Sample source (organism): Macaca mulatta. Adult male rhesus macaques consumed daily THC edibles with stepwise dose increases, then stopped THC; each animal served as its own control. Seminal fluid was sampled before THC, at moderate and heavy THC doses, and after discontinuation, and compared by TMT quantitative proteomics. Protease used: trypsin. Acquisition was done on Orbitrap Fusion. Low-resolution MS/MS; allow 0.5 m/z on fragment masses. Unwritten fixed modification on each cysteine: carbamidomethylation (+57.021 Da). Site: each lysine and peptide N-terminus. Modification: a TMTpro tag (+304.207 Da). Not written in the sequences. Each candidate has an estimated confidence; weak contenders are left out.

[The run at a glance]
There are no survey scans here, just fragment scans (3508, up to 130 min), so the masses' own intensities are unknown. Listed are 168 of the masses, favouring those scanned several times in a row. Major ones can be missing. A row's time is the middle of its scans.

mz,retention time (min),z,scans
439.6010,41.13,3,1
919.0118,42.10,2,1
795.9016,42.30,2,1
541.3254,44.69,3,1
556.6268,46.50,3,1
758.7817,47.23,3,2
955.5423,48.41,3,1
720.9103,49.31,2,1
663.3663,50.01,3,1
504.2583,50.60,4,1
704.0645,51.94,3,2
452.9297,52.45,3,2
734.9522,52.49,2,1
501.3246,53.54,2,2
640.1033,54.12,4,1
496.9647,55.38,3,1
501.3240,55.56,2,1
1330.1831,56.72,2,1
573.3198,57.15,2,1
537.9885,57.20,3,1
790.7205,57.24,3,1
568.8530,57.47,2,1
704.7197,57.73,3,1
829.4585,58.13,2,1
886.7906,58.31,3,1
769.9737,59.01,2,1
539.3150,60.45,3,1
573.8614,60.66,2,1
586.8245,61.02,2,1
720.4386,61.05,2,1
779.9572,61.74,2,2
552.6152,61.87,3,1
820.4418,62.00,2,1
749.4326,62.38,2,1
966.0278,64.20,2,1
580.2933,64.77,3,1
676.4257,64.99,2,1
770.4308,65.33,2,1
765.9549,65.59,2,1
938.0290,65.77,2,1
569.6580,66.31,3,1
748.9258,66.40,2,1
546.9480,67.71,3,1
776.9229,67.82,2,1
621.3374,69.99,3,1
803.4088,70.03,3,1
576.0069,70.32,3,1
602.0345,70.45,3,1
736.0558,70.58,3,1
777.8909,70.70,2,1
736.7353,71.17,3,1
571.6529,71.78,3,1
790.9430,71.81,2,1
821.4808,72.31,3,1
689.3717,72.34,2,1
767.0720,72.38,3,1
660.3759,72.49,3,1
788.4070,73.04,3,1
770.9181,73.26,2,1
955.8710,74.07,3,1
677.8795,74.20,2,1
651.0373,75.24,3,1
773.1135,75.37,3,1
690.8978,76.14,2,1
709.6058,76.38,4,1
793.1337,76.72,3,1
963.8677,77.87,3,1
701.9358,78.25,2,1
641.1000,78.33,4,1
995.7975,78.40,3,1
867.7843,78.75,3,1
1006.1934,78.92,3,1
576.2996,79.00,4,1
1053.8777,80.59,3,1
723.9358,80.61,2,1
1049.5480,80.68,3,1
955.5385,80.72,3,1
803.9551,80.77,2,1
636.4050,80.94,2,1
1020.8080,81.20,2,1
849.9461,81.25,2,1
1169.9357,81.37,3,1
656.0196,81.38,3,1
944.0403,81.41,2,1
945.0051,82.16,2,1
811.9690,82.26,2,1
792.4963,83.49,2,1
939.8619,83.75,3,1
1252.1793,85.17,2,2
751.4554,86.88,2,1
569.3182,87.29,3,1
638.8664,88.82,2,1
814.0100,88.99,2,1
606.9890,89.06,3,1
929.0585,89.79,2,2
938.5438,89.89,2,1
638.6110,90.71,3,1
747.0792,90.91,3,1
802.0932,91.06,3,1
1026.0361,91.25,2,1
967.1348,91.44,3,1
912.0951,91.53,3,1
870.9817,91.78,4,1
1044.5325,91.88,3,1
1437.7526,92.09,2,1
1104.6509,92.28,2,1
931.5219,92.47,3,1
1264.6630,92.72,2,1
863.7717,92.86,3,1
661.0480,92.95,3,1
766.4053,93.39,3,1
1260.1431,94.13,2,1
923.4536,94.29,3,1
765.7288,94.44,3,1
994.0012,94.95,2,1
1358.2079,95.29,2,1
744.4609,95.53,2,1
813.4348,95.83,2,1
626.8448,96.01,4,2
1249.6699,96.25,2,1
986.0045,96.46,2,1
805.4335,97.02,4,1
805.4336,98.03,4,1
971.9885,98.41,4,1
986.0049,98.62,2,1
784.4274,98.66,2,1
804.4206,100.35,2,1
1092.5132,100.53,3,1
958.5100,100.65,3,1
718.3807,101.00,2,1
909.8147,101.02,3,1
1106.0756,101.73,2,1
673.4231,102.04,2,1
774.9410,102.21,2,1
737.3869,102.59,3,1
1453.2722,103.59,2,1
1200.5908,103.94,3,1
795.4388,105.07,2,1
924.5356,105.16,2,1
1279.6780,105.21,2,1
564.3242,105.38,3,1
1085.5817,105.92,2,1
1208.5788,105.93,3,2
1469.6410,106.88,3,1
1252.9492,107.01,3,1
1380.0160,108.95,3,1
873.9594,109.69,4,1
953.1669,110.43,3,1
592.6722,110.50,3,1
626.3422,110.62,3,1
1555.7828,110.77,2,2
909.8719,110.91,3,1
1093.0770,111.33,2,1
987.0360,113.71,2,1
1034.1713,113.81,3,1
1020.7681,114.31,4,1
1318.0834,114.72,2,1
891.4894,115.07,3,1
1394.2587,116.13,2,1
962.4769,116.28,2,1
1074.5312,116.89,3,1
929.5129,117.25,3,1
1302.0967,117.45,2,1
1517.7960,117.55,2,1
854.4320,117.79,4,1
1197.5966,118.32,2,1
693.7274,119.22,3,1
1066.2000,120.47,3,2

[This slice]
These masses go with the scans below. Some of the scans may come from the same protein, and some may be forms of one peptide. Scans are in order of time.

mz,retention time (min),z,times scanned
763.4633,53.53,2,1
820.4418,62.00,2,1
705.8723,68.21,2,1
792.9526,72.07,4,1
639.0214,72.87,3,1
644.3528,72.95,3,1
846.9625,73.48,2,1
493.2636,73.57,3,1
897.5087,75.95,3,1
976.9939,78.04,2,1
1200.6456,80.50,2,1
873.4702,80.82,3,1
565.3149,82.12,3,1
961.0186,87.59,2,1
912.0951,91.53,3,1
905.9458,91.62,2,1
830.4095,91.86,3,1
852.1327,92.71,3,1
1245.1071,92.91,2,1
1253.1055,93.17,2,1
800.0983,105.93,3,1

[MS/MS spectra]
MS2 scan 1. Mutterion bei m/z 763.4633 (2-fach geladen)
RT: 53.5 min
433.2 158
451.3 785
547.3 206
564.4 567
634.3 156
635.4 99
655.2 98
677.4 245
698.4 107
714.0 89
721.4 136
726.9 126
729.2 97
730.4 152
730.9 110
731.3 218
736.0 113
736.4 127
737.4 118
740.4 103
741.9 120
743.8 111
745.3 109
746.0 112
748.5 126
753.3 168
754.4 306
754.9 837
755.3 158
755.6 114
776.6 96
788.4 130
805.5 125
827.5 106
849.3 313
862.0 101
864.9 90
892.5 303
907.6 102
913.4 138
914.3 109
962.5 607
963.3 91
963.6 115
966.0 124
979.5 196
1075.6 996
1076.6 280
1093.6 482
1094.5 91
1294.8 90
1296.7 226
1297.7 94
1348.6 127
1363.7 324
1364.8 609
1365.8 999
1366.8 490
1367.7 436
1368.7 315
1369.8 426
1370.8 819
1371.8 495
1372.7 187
Peptide: QNSSQLLK
Match probability: 0.99
Competing matches: none
Protein: Cystatin E/M (CST6, A0A5F8AIP9)
Identified fragments: 433.2 b1 | 451.3 y1 | 564.4 y2 | 634.3 b3 | 677.4 y3 | 721.4 b4 | 754.9 p-H2O 2+ | 805.5 y4 | 849.3 b5 | 892.5 y5 | 962.5 b6 | 963.3 b6 13C | 979.5 y6 | 1075.6 b7 | 1093.6 y7 | 1094.5 y7 13C

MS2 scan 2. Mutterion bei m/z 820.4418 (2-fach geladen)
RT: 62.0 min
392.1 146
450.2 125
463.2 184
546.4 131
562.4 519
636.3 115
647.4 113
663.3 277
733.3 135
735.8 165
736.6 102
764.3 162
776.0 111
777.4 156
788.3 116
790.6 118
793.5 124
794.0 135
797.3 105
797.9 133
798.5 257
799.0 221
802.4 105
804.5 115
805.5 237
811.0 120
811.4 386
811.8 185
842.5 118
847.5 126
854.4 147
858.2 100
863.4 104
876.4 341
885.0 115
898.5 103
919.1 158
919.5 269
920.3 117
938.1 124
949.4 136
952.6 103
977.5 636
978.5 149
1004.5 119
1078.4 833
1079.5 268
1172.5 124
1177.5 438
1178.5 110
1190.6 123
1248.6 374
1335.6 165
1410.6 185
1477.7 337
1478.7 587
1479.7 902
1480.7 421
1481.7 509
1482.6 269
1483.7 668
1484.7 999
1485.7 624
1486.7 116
Peptide: SAVTGGVQSVMGSR
Match probability: 0.99
Competing matches: none
Protein: Perilipin (PLIN3, A0A5F7ZAS1)
Identified fragments: 392.1 b1 | 450.2 y4 | 463.2 b2 | 562.4 b3 | 636.3 y6 | 663.3 b4 | 764.3 y7 | 777.4 b6 | 811.4 p-H2O 2+ | 863.4 y8 | 876.4 b7 | 977.5 y10 | 978.5 y10 13C | 1004.5 b8 | 1078.4 y11 | 1079.5 y11 13C | 1172.5 b10-H2O | 1177.5 y12 | 1178.5 y12 13C | 1190.6 b10 | 1248.6 y13

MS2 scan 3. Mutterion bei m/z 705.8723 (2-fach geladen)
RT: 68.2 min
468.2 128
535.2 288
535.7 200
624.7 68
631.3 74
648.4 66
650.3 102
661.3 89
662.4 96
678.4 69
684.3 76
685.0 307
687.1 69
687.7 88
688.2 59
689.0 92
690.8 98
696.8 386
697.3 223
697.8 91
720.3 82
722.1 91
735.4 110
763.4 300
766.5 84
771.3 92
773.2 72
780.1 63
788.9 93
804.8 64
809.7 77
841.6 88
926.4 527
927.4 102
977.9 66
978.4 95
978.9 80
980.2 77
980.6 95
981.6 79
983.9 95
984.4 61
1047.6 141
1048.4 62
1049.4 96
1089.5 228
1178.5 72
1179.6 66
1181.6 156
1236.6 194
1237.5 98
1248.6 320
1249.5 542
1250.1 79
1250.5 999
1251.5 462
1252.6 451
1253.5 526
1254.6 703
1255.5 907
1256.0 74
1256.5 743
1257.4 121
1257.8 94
Peptide: GSNSLYYFR
Match probability: 0.99
Competing matches: none
Protein: Cystatin E/M (CST6, A0A5F8AIP9)
Identified fragments: 468.2 y3-NH3 | 535.2 a3 | 631.3 y4-NH3 | 648.4 y4 | 650.3 b4 | 696.8 p-H2O 2+ | 735.4 a5 | 763.4 b5 | 926.4 b6 | 927.4 b6 13C | 1049.4 y8 | 1089.5 b7 | 1236.6 b8 | 1237.5 b8 13C

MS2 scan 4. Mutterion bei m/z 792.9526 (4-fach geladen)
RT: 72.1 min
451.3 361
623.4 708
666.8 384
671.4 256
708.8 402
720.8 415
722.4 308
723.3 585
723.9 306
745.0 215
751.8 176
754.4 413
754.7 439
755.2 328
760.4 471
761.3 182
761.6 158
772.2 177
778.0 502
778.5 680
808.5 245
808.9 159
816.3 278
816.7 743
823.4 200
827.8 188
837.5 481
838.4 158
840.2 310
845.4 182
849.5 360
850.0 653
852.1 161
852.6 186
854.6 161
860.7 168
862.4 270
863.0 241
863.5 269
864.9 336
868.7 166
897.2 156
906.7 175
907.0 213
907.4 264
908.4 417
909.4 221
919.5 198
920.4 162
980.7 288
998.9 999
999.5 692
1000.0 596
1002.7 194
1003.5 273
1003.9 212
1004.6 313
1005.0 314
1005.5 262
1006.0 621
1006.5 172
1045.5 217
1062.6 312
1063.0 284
Peptide: KAEEEHLGILGPQLHADVGDK
Match probability: 0.99
Competing matches: none
Protein: Ceruloplasmin (CP, F7GFB4)
Identified fragments: 451.3 y1 | 623.4 y3 | 720.8 y11 2+ | 722.4 y4 | 745.0 y18 3+ | 754.7 b15 3+ | 808.5 b2 or b9 2+ | 816.7 b17 3+ | 837.5 y5 | 838.4 y5 13C | 862.4 y14 2+ | 864.9 b10 2+ | 908.4 y6 | 909.4 y6 13C | 919.5 y15 2+ or b3-H2O | 1006.0 b13 2+ | 1045.5 y7 | 1062.6 b14 2+

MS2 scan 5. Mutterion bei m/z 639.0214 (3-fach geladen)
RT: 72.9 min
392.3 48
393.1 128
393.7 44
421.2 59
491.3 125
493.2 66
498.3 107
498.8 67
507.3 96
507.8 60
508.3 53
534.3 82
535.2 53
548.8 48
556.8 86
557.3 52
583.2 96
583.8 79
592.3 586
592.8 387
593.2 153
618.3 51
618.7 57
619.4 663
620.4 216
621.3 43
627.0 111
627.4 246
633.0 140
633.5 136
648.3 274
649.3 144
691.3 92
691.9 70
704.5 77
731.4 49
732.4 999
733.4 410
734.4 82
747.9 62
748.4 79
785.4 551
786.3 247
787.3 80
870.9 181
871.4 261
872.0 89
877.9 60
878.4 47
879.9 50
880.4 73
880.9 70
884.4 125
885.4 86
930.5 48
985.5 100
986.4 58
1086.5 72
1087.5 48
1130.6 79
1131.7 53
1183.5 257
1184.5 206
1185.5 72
Peptide: SVQLPTTVHNIMDR
Match probability: 0.99
Competing matches: none
Protein: Aminopeptidase (ANPEP, F6VKN1)
Identified fragments: 392.3 b1 | 393.1 y6 2+ | 421.2 y3 | 491.3 b2 | 493.2 y8 2+ | 507.3 b7-H2O 2+ | 534.3 y4 | 556.8 b8-H2O 2+ | 583.2 y10-H2O 2+ | 592.3 y10 2+ | 619.4 b3 | 620.4 b3 13C | 633.0 p-H2O 3+ | 648.3 y5 | 649.3 y5 13C | 691.3 b10 2+ | 732.4 b4 | 733.4 b4 13C | 747.9 b11 2+ | 785.4 y6 | 786.3 y6 13C | 871.4 b13 2+ | 884.4 y7 | 885.4 y7 13C | 930.5 b6 | 985.5 y8 | 986.4 y8 13C | 1086.5 y9 | 1087.5 y9 13C | 1130.6 b8 | 1131.7 b8 13C | 1183.5 y10 | 1184.5 y10 13C

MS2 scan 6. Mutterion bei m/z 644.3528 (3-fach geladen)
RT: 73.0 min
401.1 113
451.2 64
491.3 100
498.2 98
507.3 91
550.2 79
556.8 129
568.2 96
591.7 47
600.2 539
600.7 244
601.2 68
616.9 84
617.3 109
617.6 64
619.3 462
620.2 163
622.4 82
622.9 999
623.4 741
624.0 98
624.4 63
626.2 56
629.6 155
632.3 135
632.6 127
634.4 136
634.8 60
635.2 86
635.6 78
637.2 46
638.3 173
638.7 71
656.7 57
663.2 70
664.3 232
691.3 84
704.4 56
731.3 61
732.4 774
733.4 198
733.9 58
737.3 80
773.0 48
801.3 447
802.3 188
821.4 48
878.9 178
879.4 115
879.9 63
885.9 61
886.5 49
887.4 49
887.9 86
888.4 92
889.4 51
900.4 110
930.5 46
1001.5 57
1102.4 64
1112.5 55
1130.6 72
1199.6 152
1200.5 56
Compared with scan 5, the neutral mass is about 15.99 Da heavier. The peaks in common include scan 5's b2, b3, b4, b6, b8 and b10 2+. Shifted by that mass: that scan's y4 to 550.2, y5 to 664.3, y6 to 801.3, y7 to 900.4, y8 to 1001.5.
Peptide: SVQLPTTVHNIM[+15.9949]DR
Match probability: 0.99
Competing matches: none
Protein: Aminopeptidase (ANPEP, F6VKN1)
Identified fragments: 491.3 b2 | 507.3 b7-H2O 2+ | 550.2 y4 | 556.8 b8-H2O 2+ | 600.2 y10 2+ | 619.3 b3 | 620.2 b3 13C | 634.4 b9 2+ | 638.3 p-H2O 3+ | 664.3 y5 | 691.3 b10 2+ | 704.4 a4 | 732.4 b4 | 733.4 b4 13C | 801.3 y6 | 802.3 y6 13C | 821.4 b12 2+ | 878.9 b13 2+ | 900.4 y7 | 930.5 b6 | 1001.5 y8 | 1102.4 y9 | 1130.6 b8 | 1199.6 y10 | 1200.5 y10 13C

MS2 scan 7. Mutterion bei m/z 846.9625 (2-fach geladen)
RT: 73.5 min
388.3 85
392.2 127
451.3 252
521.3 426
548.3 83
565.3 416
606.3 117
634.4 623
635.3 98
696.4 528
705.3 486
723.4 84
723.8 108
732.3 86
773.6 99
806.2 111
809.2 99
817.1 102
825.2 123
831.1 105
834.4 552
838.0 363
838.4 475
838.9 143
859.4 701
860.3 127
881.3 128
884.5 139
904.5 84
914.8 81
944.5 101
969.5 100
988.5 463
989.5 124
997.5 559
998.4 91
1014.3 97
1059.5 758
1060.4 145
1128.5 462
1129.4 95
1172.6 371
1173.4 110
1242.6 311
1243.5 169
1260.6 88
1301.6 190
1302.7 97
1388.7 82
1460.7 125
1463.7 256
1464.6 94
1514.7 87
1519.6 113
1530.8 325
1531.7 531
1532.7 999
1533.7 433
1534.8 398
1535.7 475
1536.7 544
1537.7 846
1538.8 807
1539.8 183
Peptide: SEIAEYMNK
Match probability: 0.99
Competing matches: none
Protein: Alpha-amylase (AMY2B, H9EX43)
Identified fragments: 392.2 b1 | 451.3 y1 | 521.3 b2 | 548.3 y2-NH3 | 565.3 y2 | 606.3 a3 | 634.4 b3 | 635.3 b3 13C | 696.4 y3 | 705.3 b4 | 834.4 b5 | 838.0 p-H2O 2+ | 859.4 y4 | 860.3 y4 13C | 969.5 a6 | 988.5 y5 | 989.5 y5 13C | 997.5 b6 | 998.4 b6 13C | 1059.5 y6 | 1060.4 y6 13C | 1128.5 b7 | 1129.4 b7 13C | 1172.6 y7 | 1173.4 y7 13C | 1242.6 b8 | 1243.5 b8 13C | 1301.6 y8 | 1302.7 y8 13C

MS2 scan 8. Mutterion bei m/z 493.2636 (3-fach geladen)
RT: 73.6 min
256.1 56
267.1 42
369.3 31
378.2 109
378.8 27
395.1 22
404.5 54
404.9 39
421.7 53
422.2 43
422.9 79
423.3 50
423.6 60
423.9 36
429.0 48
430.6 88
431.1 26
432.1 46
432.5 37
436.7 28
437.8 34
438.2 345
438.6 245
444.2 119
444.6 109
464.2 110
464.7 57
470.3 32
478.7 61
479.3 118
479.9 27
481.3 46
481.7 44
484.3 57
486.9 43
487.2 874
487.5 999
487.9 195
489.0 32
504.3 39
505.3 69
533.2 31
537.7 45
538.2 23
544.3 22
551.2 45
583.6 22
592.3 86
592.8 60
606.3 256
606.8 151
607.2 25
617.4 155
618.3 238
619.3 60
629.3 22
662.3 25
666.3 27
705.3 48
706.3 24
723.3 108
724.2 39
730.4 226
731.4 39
Peptide: TVIHMGSGESR
Match probability: 0.50
Competing matches: something else (0.50)
Protein: Olfactory receptor (EGK_02020, A0A8J8XPS3), if the peptide is right
Identified fragments: 378.2 a1 or b4 2+ | 430.6 y8 2+ | 444.2 b5 2+ | 505.3 b2 | 592.3 y6 | 618.3 b3 | 619.3 b3 13C | 723.3 y7 | 724.2 y7 13C

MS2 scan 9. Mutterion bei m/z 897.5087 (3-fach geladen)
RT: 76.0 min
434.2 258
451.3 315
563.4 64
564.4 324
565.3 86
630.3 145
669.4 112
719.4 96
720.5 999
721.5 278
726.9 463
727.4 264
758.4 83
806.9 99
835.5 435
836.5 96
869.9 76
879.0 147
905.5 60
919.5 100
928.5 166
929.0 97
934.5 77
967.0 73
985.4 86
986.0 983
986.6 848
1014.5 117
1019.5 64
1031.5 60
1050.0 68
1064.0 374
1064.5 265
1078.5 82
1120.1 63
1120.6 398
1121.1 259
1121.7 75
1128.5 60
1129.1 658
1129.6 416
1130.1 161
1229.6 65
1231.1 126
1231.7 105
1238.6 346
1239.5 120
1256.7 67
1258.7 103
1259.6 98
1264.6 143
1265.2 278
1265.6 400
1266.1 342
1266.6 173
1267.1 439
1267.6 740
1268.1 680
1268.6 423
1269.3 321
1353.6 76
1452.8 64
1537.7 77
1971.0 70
Peptide: EPVQFKDCGSVDGVIK
Match probability: 0.99
Competing matches: none
Protein: NPC intracellular cholesterol transporter 2 (NPC2, I0FNJ1)
Identified fragments: 434.2 b1 | 451.3 y1 | 564.4 y2 | 565.3 y2 13C | 630.3 b3 | 669.4 b6 2+ | 720.5 y4 | 721.5 y4 13C | 726.9 b7 2+ | 758.4 b4 | 806.9 b8 2+ | 835.5 y5 | 836.5 y5 13C | 869.9 b10-H2O 2+ | 879.0 b10 2+ | 905.5 b5 | 919.5 b11-H2O 2+ | 928.5 b11 2+ | 934.5 y6 | 967.0 y12 2+ | 986.0 b12 2+ | 1014.5 b13 2+ | 1031.5 y13 2+ | 1064.0 b14 2+ | 1078.5 y8 | 1120.1 y15-H2O 2+ | 1120.6 b15 2+ | 1129.1 y15 2+ | 1238.6 y9 | 1239.5 y9 13C | 1353.6 y10 | 1452.8 b7 | 1971.0 b12

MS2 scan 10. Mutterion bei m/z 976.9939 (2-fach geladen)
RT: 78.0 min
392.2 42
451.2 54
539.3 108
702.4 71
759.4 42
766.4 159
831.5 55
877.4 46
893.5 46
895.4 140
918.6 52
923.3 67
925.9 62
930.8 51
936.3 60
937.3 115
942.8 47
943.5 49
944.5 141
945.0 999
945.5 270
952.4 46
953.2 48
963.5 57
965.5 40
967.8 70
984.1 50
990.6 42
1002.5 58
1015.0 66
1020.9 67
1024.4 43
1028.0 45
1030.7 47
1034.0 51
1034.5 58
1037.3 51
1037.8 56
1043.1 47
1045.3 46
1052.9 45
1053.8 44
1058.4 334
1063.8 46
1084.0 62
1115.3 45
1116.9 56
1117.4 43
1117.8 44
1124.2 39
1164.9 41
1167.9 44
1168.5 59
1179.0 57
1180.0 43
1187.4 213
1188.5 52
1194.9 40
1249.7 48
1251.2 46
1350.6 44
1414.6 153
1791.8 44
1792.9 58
Peptide: SFPCFDEPAM[+15.9949]K
Match probability: 0.99
Competing matches: none
Protein: Aminopeptidase (ANPEP, F6VKN1)
Identified fragments: 392.2 b1 | 451.2 y1 | 539.3 b2 | 766.4 y4 | 877.4 y5-H2O | 895.4 y5 | 943.5 b5 | 1058.4 b6 | 1187.4 b7 | 1188.5 b7 13C | 1414.6 y9

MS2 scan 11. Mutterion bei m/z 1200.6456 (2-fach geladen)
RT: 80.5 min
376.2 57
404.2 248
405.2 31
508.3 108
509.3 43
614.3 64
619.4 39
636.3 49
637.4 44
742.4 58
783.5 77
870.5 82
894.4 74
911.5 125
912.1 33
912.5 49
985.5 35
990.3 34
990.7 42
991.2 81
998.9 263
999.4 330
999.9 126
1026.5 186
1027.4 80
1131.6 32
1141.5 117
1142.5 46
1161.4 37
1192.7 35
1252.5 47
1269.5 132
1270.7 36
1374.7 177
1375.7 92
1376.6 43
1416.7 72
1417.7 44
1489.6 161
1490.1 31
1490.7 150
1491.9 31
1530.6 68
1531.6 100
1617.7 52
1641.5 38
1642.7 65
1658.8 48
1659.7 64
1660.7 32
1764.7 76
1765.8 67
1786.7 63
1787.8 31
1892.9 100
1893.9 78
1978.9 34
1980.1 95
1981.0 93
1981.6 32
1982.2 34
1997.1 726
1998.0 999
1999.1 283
Peptide: unassigned

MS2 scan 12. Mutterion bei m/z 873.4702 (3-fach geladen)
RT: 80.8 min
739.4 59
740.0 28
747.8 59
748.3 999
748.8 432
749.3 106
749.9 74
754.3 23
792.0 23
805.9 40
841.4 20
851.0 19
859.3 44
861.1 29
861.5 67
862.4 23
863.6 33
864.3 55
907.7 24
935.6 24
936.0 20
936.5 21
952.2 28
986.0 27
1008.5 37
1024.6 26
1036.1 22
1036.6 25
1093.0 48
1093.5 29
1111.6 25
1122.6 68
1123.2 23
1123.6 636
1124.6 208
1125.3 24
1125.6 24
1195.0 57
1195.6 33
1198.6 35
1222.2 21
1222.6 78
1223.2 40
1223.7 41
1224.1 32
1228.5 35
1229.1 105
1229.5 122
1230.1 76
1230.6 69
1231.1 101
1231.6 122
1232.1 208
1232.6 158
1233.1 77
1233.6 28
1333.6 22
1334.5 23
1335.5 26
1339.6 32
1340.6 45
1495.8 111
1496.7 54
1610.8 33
Peptide: ENSLLFDPLSSSSSNKER
Match probability: 0.99
Competing matches: none
Protein: Aminopeptidase (ANPEP, F6VKN1)
Identified fragments: 748.8 y11 2+ | 754.3 b11 2+ | 805.9 y12 2+ | 861.5 b5 | 862.4 b5 13C | 936.0 y14 2+ | 1008.5 b6 | 1024.6 y6 | 1036.1 y16 2+ | 1093.0 y17 2+ | 1111.6 y7 | 1123.6 b7 | 1124.6 b7 13C | 1198.6 y8 | 1222.6 b17 2+ | 1495.8 y11 | 1496.7 y11 13C | 1610.8 y12

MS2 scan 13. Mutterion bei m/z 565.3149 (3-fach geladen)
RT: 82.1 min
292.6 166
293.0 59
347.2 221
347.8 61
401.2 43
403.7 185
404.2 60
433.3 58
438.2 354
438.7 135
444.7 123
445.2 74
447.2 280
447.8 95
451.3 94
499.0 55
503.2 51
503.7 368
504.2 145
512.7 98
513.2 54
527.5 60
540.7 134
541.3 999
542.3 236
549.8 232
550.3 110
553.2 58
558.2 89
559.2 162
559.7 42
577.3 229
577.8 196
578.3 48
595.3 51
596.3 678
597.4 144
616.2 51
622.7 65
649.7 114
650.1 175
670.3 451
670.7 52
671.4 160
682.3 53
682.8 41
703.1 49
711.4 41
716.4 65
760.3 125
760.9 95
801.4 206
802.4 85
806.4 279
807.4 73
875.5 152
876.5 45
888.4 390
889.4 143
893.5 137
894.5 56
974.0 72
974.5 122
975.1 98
Peptide: GAYPLSMEPIGVR
Match probability: 0.99
Competing matches: none
Protein: Ceruloplasmin (CP, F7GFB4)
Identified fragments: 401.2 y7 2+ | 433.3 b2 | 438.2 b6-H2O 2+ | 444.7 y8 2+ | 447.2 b6 2+ | 503.7 b7-H2O 2+ | 512.7 b7 2+ | 541.3 y5 | 542.3 y5 13C | 549.8 y10 2+ | 577.3 b8 2+ | 596.3 b3 | 597.4 b3 13C | 670.3 y6 | 682.3 b10 2+ | 760.3 b12 2+ | 801.4 y7 | 802.4 y7 13C | 806.4 b5 | 807.4 b5 13C | 875.5 b6-H2O | 876.5 b6-H2O 13C | 888.4 y8 | 889.4 y8 13C | 893.5 b6 | 894.5 b6 13C

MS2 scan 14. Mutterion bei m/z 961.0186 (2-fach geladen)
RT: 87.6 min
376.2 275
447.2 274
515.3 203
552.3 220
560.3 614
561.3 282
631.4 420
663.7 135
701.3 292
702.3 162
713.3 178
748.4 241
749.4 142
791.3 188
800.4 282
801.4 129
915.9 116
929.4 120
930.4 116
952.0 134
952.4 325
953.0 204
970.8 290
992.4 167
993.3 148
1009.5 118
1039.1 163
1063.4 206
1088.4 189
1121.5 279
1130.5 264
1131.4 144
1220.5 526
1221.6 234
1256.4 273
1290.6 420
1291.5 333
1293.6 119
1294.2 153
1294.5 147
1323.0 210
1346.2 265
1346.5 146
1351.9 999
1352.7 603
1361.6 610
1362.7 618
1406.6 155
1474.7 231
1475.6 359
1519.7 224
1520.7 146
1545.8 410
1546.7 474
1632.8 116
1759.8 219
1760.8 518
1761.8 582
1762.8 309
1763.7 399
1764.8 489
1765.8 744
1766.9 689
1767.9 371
Peptide: AALACSNEVWILNR
Match probability: 0.99
Competing matches: none
Protein: Aminopeptidase (ANPEP, F6VKN1)
Identified fragments: 376.2 b1 | 447.2 b2 | 515.3 y4 | 560.3 b3 | 561.3 b3 13C | 631.4 b4 | 701.3 y5 | 702.3 y5 13C | 791.3 b5 | 800.4 y6 | 801.4 y6 13C | 929.4 y7 | 952.0 p-H2O 2+ | 992.4 b7 | 1121.5 b8 | 1130.5 y9 | 1131.4 y9 13C | 1220.5 b9 | 1221.6 b9 13C | 1290.6 y10 | 1291.5 y10 13C | 1361.6 y11 | 1362.7 y11 13C | 1406.6 b10 | 1474.7 y12 | 1519.7 b11 | 1520.7 b11 13C | 1545.8 y13 | 1546.7 y13 13C | 1632.8 b12

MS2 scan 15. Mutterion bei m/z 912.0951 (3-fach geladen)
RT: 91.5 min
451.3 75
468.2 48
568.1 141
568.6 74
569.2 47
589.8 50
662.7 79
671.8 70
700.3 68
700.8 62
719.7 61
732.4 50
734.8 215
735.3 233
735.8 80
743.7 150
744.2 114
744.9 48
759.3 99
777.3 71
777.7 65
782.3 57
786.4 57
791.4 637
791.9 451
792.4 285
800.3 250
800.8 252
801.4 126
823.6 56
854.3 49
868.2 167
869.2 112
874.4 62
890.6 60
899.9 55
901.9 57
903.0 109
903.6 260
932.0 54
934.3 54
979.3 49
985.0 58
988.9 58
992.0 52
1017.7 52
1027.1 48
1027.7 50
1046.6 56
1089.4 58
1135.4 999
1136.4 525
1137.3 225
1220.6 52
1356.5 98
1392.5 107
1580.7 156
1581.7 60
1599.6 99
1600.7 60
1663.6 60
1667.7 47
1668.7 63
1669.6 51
Peptide: MHSVN[+0.9840]GYTFGSLPGLSMCAEDR
Match probability: 0.60
Competing matches: something else (0.40)
Protein: Ceruloplasmin (CP, F7GFB4), if the peptide is right
Identified fragments: 568.1 y10 2+ | 671.8 b9 2+ | 700.3 b10 2+ | 734.8 b11-H2O 2+ | 743.7 b11 2+ | 759.3 b4 | 791.4 b12-H2O 2+ | 800.8 b12 2+ | 868.2 y7 | 869.2 y7 13C | 874.4 b5 | 979.3 y18-H2O 2+ | 1135.4 y10 | 1136.4 y10 13C | 1392.5 y13 | 1599.6 b12 | 1600.7 b12 13C

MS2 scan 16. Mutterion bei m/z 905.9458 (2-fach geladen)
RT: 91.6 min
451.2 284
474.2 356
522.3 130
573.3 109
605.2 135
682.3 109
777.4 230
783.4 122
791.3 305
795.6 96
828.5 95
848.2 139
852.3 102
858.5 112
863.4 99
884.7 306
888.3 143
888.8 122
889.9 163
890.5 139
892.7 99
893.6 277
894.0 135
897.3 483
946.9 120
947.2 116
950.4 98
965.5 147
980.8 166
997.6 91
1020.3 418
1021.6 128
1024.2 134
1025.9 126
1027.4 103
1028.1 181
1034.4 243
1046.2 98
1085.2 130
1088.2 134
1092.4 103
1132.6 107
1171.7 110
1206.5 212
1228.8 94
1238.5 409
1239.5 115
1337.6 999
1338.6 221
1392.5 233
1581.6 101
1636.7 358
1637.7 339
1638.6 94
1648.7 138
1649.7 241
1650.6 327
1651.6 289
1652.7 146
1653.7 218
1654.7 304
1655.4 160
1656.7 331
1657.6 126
Peptide: NWGEGWGFVPSDR
Match probability: 0.99
Competing matches: none
Protein: Alpha-amylase (AMY2B, H9EX43)
Identified fragments: 474.2 y4 | 573.3 y5 | 605.2 b2 | 777.4 y7 | 791.3 b4 | 848.2 b5 | 897.3 p-H2O 2+ | 1020.3 y9 | 1034.4 b6 | 1206.5 y11 | 1238.5 b8 | 1239.5 b8 13C | 1337.6 b9 | 1338.6 b9 13C | 1392.5 y12 | 1636.7 b12 | 1637.7 b12 13C

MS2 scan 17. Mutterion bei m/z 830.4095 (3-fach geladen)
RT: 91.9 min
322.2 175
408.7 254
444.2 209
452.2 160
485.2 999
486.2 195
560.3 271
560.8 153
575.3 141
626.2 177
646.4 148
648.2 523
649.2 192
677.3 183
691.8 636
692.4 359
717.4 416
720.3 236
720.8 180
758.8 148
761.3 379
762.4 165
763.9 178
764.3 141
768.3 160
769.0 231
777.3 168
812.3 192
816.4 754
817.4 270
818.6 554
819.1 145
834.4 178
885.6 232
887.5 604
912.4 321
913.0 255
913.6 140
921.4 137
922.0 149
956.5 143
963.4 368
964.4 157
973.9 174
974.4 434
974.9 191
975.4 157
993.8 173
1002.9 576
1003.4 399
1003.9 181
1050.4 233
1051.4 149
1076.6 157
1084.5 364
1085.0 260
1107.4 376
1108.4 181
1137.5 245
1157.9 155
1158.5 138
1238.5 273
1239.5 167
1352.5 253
Peptide: AAQAAVASYNMGSN[+0.9840]SLYYFR
Match probability: 0.90
Competing matches: none
Protein: Cystatin E/M (CST6, A0A5F8AIP9)
Identified fragments: 322.2 y2 | 485.2 y3 | 486.2 y3 13C | 575.3 b3 | 626.2 b10 2+ | 646.4 b4 | 648.2 y4 | 649.2 y4 13C | 677.3 y11 2+ | 691.8 b11 2+ | 717.4 b5 | 720.3 b12 2+ | 758.8 y12 2+ | 761.3 y5 | 762.4 y5 13C | 763.9 b13 2+ | 812.3 b14-H2O 2+ | 816.4 b6 | 817.4 b6 13C | 887.5 b7 | 912.4 b16-H2O 2+ | 921.4 b16 2+ | 956.5 b8-H2O | 963.4 y7 | 964.4 y7 13C | 974.4 b8 | 1002.9 b17 2+ | 1050.4 y8 | 1051.4 y8 13C | 1084.5 b18 2+ | 1107.4 y9 | 1108.4 y9 13C | 1137.5 b9 | 1157.9 b19 2+ | 1238.5 y10 | 1239.5 y10 13C | 1352.5 y11

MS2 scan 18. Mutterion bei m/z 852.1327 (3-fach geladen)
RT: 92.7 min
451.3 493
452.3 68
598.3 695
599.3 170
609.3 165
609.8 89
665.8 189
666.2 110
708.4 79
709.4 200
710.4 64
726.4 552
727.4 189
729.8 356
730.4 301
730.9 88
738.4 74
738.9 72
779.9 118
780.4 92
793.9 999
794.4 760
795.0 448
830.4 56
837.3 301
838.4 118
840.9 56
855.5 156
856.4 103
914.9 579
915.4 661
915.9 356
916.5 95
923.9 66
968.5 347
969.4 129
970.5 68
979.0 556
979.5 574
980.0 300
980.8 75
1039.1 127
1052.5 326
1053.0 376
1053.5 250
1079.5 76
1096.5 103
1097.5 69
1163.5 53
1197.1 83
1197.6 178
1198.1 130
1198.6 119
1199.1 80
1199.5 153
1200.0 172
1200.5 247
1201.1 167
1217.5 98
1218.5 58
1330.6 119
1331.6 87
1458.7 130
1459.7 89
Peptide: RFSTEYELQQLEQFK
Match probability: 0.99
Competing matches: none
Protein: Aminopeptidase (ANPEP, F6VKN1)
Identified fragments: 451.3 y1 | 452.3 y1 13C | 598.3 y2 | 599.3 y2 13C | 609.3 b7 2+ | 665.8 b8 2+ | 708.4 y3-H2O | 709.4 y3-NH3 | 710.4 y3-NH3 13C | 726.4 y3 | 727.4 y3 13C | 729.8 b9 2+ | 793.9 b10 2+ | 855.5 y4 | 856.4 y4 13C | 915.4 b12 2+ | 968.5 y5 | 969.4 y5 13C | 979.5 b13 2+ | 1053.0 b14 2+ | 1079.5 y6-NH3 | 1096.5 y6 | 1097.5 y6 13C | 1199.5 b7-H2O | 1217.5 b7 | 1218.5 b7 13C | 1330.6 b8 | 1331.6 b8 13C | 1458.7 b9 | 1459.7 b9 13C

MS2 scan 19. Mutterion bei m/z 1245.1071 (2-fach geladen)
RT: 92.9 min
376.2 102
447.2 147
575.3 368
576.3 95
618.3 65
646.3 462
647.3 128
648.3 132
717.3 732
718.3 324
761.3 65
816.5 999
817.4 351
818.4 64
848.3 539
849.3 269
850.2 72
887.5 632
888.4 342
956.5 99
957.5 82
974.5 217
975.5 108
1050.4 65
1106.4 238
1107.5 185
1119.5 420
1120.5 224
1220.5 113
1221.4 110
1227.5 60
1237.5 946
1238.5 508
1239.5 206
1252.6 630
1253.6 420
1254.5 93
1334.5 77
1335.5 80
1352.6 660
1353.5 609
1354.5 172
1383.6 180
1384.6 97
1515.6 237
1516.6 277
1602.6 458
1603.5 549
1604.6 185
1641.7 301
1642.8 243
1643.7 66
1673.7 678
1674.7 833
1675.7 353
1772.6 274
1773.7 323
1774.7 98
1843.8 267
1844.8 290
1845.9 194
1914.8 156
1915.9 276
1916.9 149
The same neutral mass as scan 17, in a different charge state. A modification may sit on another residue here, which would move the fragments between the two sites. The peaks in common include scan 17's b4, b5, b6, b7, b8, y4, y5 and y11.
Peptide: AAQAAVASYN[+0.9840]MGSNSLYYFR
Match probability: 0.80
Competing matches: AAQAAVASYNMGSN[+0.9840]SLYYFR (0.20)
Protein: Cystatin E/M (CST6, A0A5F8AIP9)
Identified fragments (first sequence): 376.2 b1 | 447.2 b2 | 575.3 b3 | 576.3 b3 13C | 618.3 a4 | 646.3 b4 | 647.3 b4 13C | 648.3 y4 | 717.3 b5 | 718.3 b5 13C | 761.3 y5 | 816.5 b6 | 817.4 b6 13C | 848.3 y6 | 849.3 y6 13C | 887.5 b7 | 888.4 b7 13C | 956.5 b8-H2O | 974.5 b8 | 975.5 b8 13C | 1106.4 y9 | 1107.5 y9 13C | 1119.5 b9-H2O | 1220.5 y10-NH3 | 1237.5 y10 | 1238.5 y10 13C | 1252.6 b10 | 1253.6 b10 13C | 1334.5 y11-H2O | 1335.5 y11-NH3 | 1352.6 y11 | 1353.5 y11 13C | 1383.6 b11 | 1384.6 b11 13C | 1515.6 y12 | 1516.6 y12 13C | 1602.6 y13 | 1603.5 y13 13C | 1641.7 b14 | 1642.8 b14 13C | 1673.7 y14 | 1674.7 y14 13C | 1772.6 y15 | 1773.7 y15 13C | 1843.8 y16 | 1844.8 y16 13C | 1914.8 y17

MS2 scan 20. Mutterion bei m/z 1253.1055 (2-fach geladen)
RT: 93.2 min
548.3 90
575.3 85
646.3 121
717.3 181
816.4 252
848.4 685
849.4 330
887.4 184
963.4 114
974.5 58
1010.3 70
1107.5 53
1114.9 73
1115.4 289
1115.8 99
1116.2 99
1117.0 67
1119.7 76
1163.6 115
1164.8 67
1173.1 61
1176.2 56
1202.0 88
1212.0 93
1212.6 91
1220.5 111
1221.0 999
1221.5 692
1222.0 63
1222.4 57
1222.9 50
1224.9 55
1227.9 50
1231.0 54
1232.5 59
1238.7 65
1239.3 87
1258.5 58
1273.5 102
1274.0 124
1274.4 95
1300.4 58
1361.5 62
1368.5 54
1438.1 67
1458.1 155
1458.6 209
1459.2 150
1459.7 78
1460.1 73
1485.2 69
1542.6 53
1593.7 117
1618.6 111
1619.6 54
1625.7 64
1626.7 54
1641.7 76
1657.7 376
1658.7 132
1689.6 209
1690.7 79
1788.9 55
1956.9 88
Compared with scan 17, the neutral mass is about 15.99 Da heavier. Recurring here: scan 17's b3, b4, b5, b6, b7, b8, y7 and y9. Shifted by that mass: scan 17's y11 to 1368.5.
Peptide: AAQAAVASYNM[+15.9949]GSN[+0.9840]SLYYFR
Match probability: 0.95
Competing matches: none
Protein: Cystatin E/M (CST6, A0A5F8AIP9)
Identified fragments: 575.3 b3 | 646.3 b4 | 717.3 b5 | 816.4 b6 | 848.4 y6 | 849.4 y6 13C | 887.4 b7 | 963.4 y7 | 974.5 b8 | 1107.5 y9 | 1119.7 b9-H2O | 1368.5 y11 | 1542.6 b13 | 1618.6 y13 | 1619.6 y13 13C | 1657.7 b14 | 1658.7 b14 13C | 1689.6 y14 | 1690.7 y14 13C

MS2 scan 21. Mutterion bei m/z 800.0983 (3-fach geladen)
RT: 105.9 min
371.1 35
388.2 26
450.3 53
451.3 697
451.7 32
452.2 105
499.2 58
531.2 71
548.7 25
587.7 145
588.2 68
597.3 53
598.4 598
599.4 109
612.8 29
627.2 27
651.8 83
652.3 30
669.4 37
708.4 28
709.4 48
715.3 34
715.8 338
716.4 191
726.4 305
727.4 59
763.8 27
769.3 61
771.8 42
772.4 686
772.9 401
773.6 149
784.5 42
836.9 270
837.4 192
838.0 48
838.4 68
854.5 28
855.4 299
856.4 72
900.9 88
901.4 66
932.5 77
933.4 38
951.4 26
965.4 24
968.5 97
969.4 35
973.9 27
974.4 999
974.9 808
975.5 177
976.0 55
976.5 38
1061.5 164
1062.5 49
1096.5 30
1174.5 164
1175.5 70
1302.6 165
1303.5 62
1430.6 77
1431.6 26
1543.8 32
Compared with scan 18, the neutral mass is about 156.10 Da lighter. Recurring here: scan 18's y1, y2, y3, y4, y5 and y6. Moved by the same mass, divided by the ion's charge: that scan's b7 to 1061.5 (b6 here), b8 to 1174.5 (b7 here), b8 2+ to 587.7 (b7 2+ here), b9 to 1302.6 (b8 here), b9 2+ to 651.8 (b8 2+ here).
Peptide: FSTEYELQQLEQFK
Match probability: 0.99
Competing matches: none
Protein: Aminopeptidase (ANPEP, F6VKN1)
Identified fragments: 451.3 y1 | 548.7 y6 2+ | 587.7 b7 2+ | 598.4 y2 | 599.4 y2 13C | 612.8 y7 2+ | 651.8 b8 2+ | 669.4 y8 2+ | 708.4 y3-H2O | 709.4 y3-NH3 | 715.8 b9 2+ | 726.4 y3 | 727.4 y3 13C | 769.3 b4 | 772.4 b10 2+ | 836.9 b11 2+ | 855.4 y4 | 856.4 y4 13C | 900.9 b12 2+ | 932.5 b5 | 933.4 b5 13C | 951.4 y5-NH3 | 968.5 y5 | 969.4 y5 13C | 973.9 y13 2+ | 974.9 b13 2+ | 1061.5 b6 | 1062.5 b6 13C | 1096.5 y6 | 1174.5 b7 | 1175.5 b7 13C | 1302.6 b8 | 1303.5 b8 13C | 1430.6 b9 | 1431.6 b9 13C | 1543.8 b10

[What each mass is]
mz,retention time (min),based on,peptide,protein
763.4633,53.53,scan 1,QNSSQLLK,CST6
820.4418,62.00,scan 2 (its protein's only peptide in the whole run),SAVTGGVQSVMGSR,PLIN3 (rests on one peptide)
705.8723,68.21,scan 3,GSNSLYYFR,CST6
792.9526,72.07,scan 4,KAEEEHLGILGPQLHADVGDK,Ceruloplasmin (F7GFB4)
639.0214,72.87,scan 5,SVQLPTTVHNIMDR,ANPEP
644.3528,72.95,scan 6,SVQLPTTVHNIM[+15.9949]DR,ANPEP
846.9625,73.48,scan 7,SEIAEYMNK,AMY2B
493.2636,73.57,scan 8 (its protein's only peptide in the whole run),TVIHMGSGESR (only a guess),"Olfactory receptor (A0A8J8XPS3), if the peptide is right (rests on one peptide)"
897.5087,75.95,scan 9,EPVQFKDCGSVDGVIK,NPC2
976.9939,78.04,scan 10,SFPCFDEPAM[+15.9949]K,ANPEP
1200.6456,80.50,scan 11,not assigned,-
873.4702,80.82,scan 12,ENSLLFDPLSSSSSNKER,ANPEP
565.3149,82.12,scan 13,GAYPLSMEPIGVR,Ceruloplasmin (F7GFB4)
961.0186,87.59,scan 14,AALACSNEVWILNR,ANPEP
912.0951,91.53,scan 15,MHSVN[+0.9840]GYTFGSLPGLSMCAEDR (uncertain),"Ceruloplasmin (F7GFB4), if the peptide is right"
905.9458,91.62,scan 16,NWGEGWGFVPSDR,AMY2B
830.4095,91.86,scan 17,AAQAAVASYNMGSN[+0.9840]SLYYFR,CST6
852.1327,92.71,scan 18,RFSTEYELQQLEQFK,ANPEP
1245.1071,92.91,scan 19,AAQAAVASYN[+0.9840]MGSNSLYYFR (site uncertain),CST6
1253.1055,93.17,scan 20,AAQAAVASYNM[+15.9949]GSN[+0.9840]SLYYFR,CST6
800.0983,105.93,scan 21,FSTEYELQQLEQFK,ANPEP

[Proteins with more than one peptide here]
- Scans 1, 3, 17, 19 and 20: 3 peptides of Cystatin E/M (CST6, A0A5F8AIP9). These scans cover residues 59-78 and 144-151 of its 157 residues.
- Scans 4 and 13: 2 peptides of Ceruloplasmin (CP, F7GFB4). These scans cover residues 469-481 and 799-819 of its 1090 residues. Scan 15 may belong here too.
- Scans 5, 6, 10, 12, 14, 18 and 21: 6 peptides of Aminopeptidase (ANPEP, F6VKN1). These scans cover residues 221-231, 363-380, 528-541, 829-842 and 907-921 of its 966 residues.
- Scans 7 and 16: 2 peptides of Alpha-amylase (AMY2B, H9EX43). These scans cover residues 192-200 and 294-306 of its 511 residues.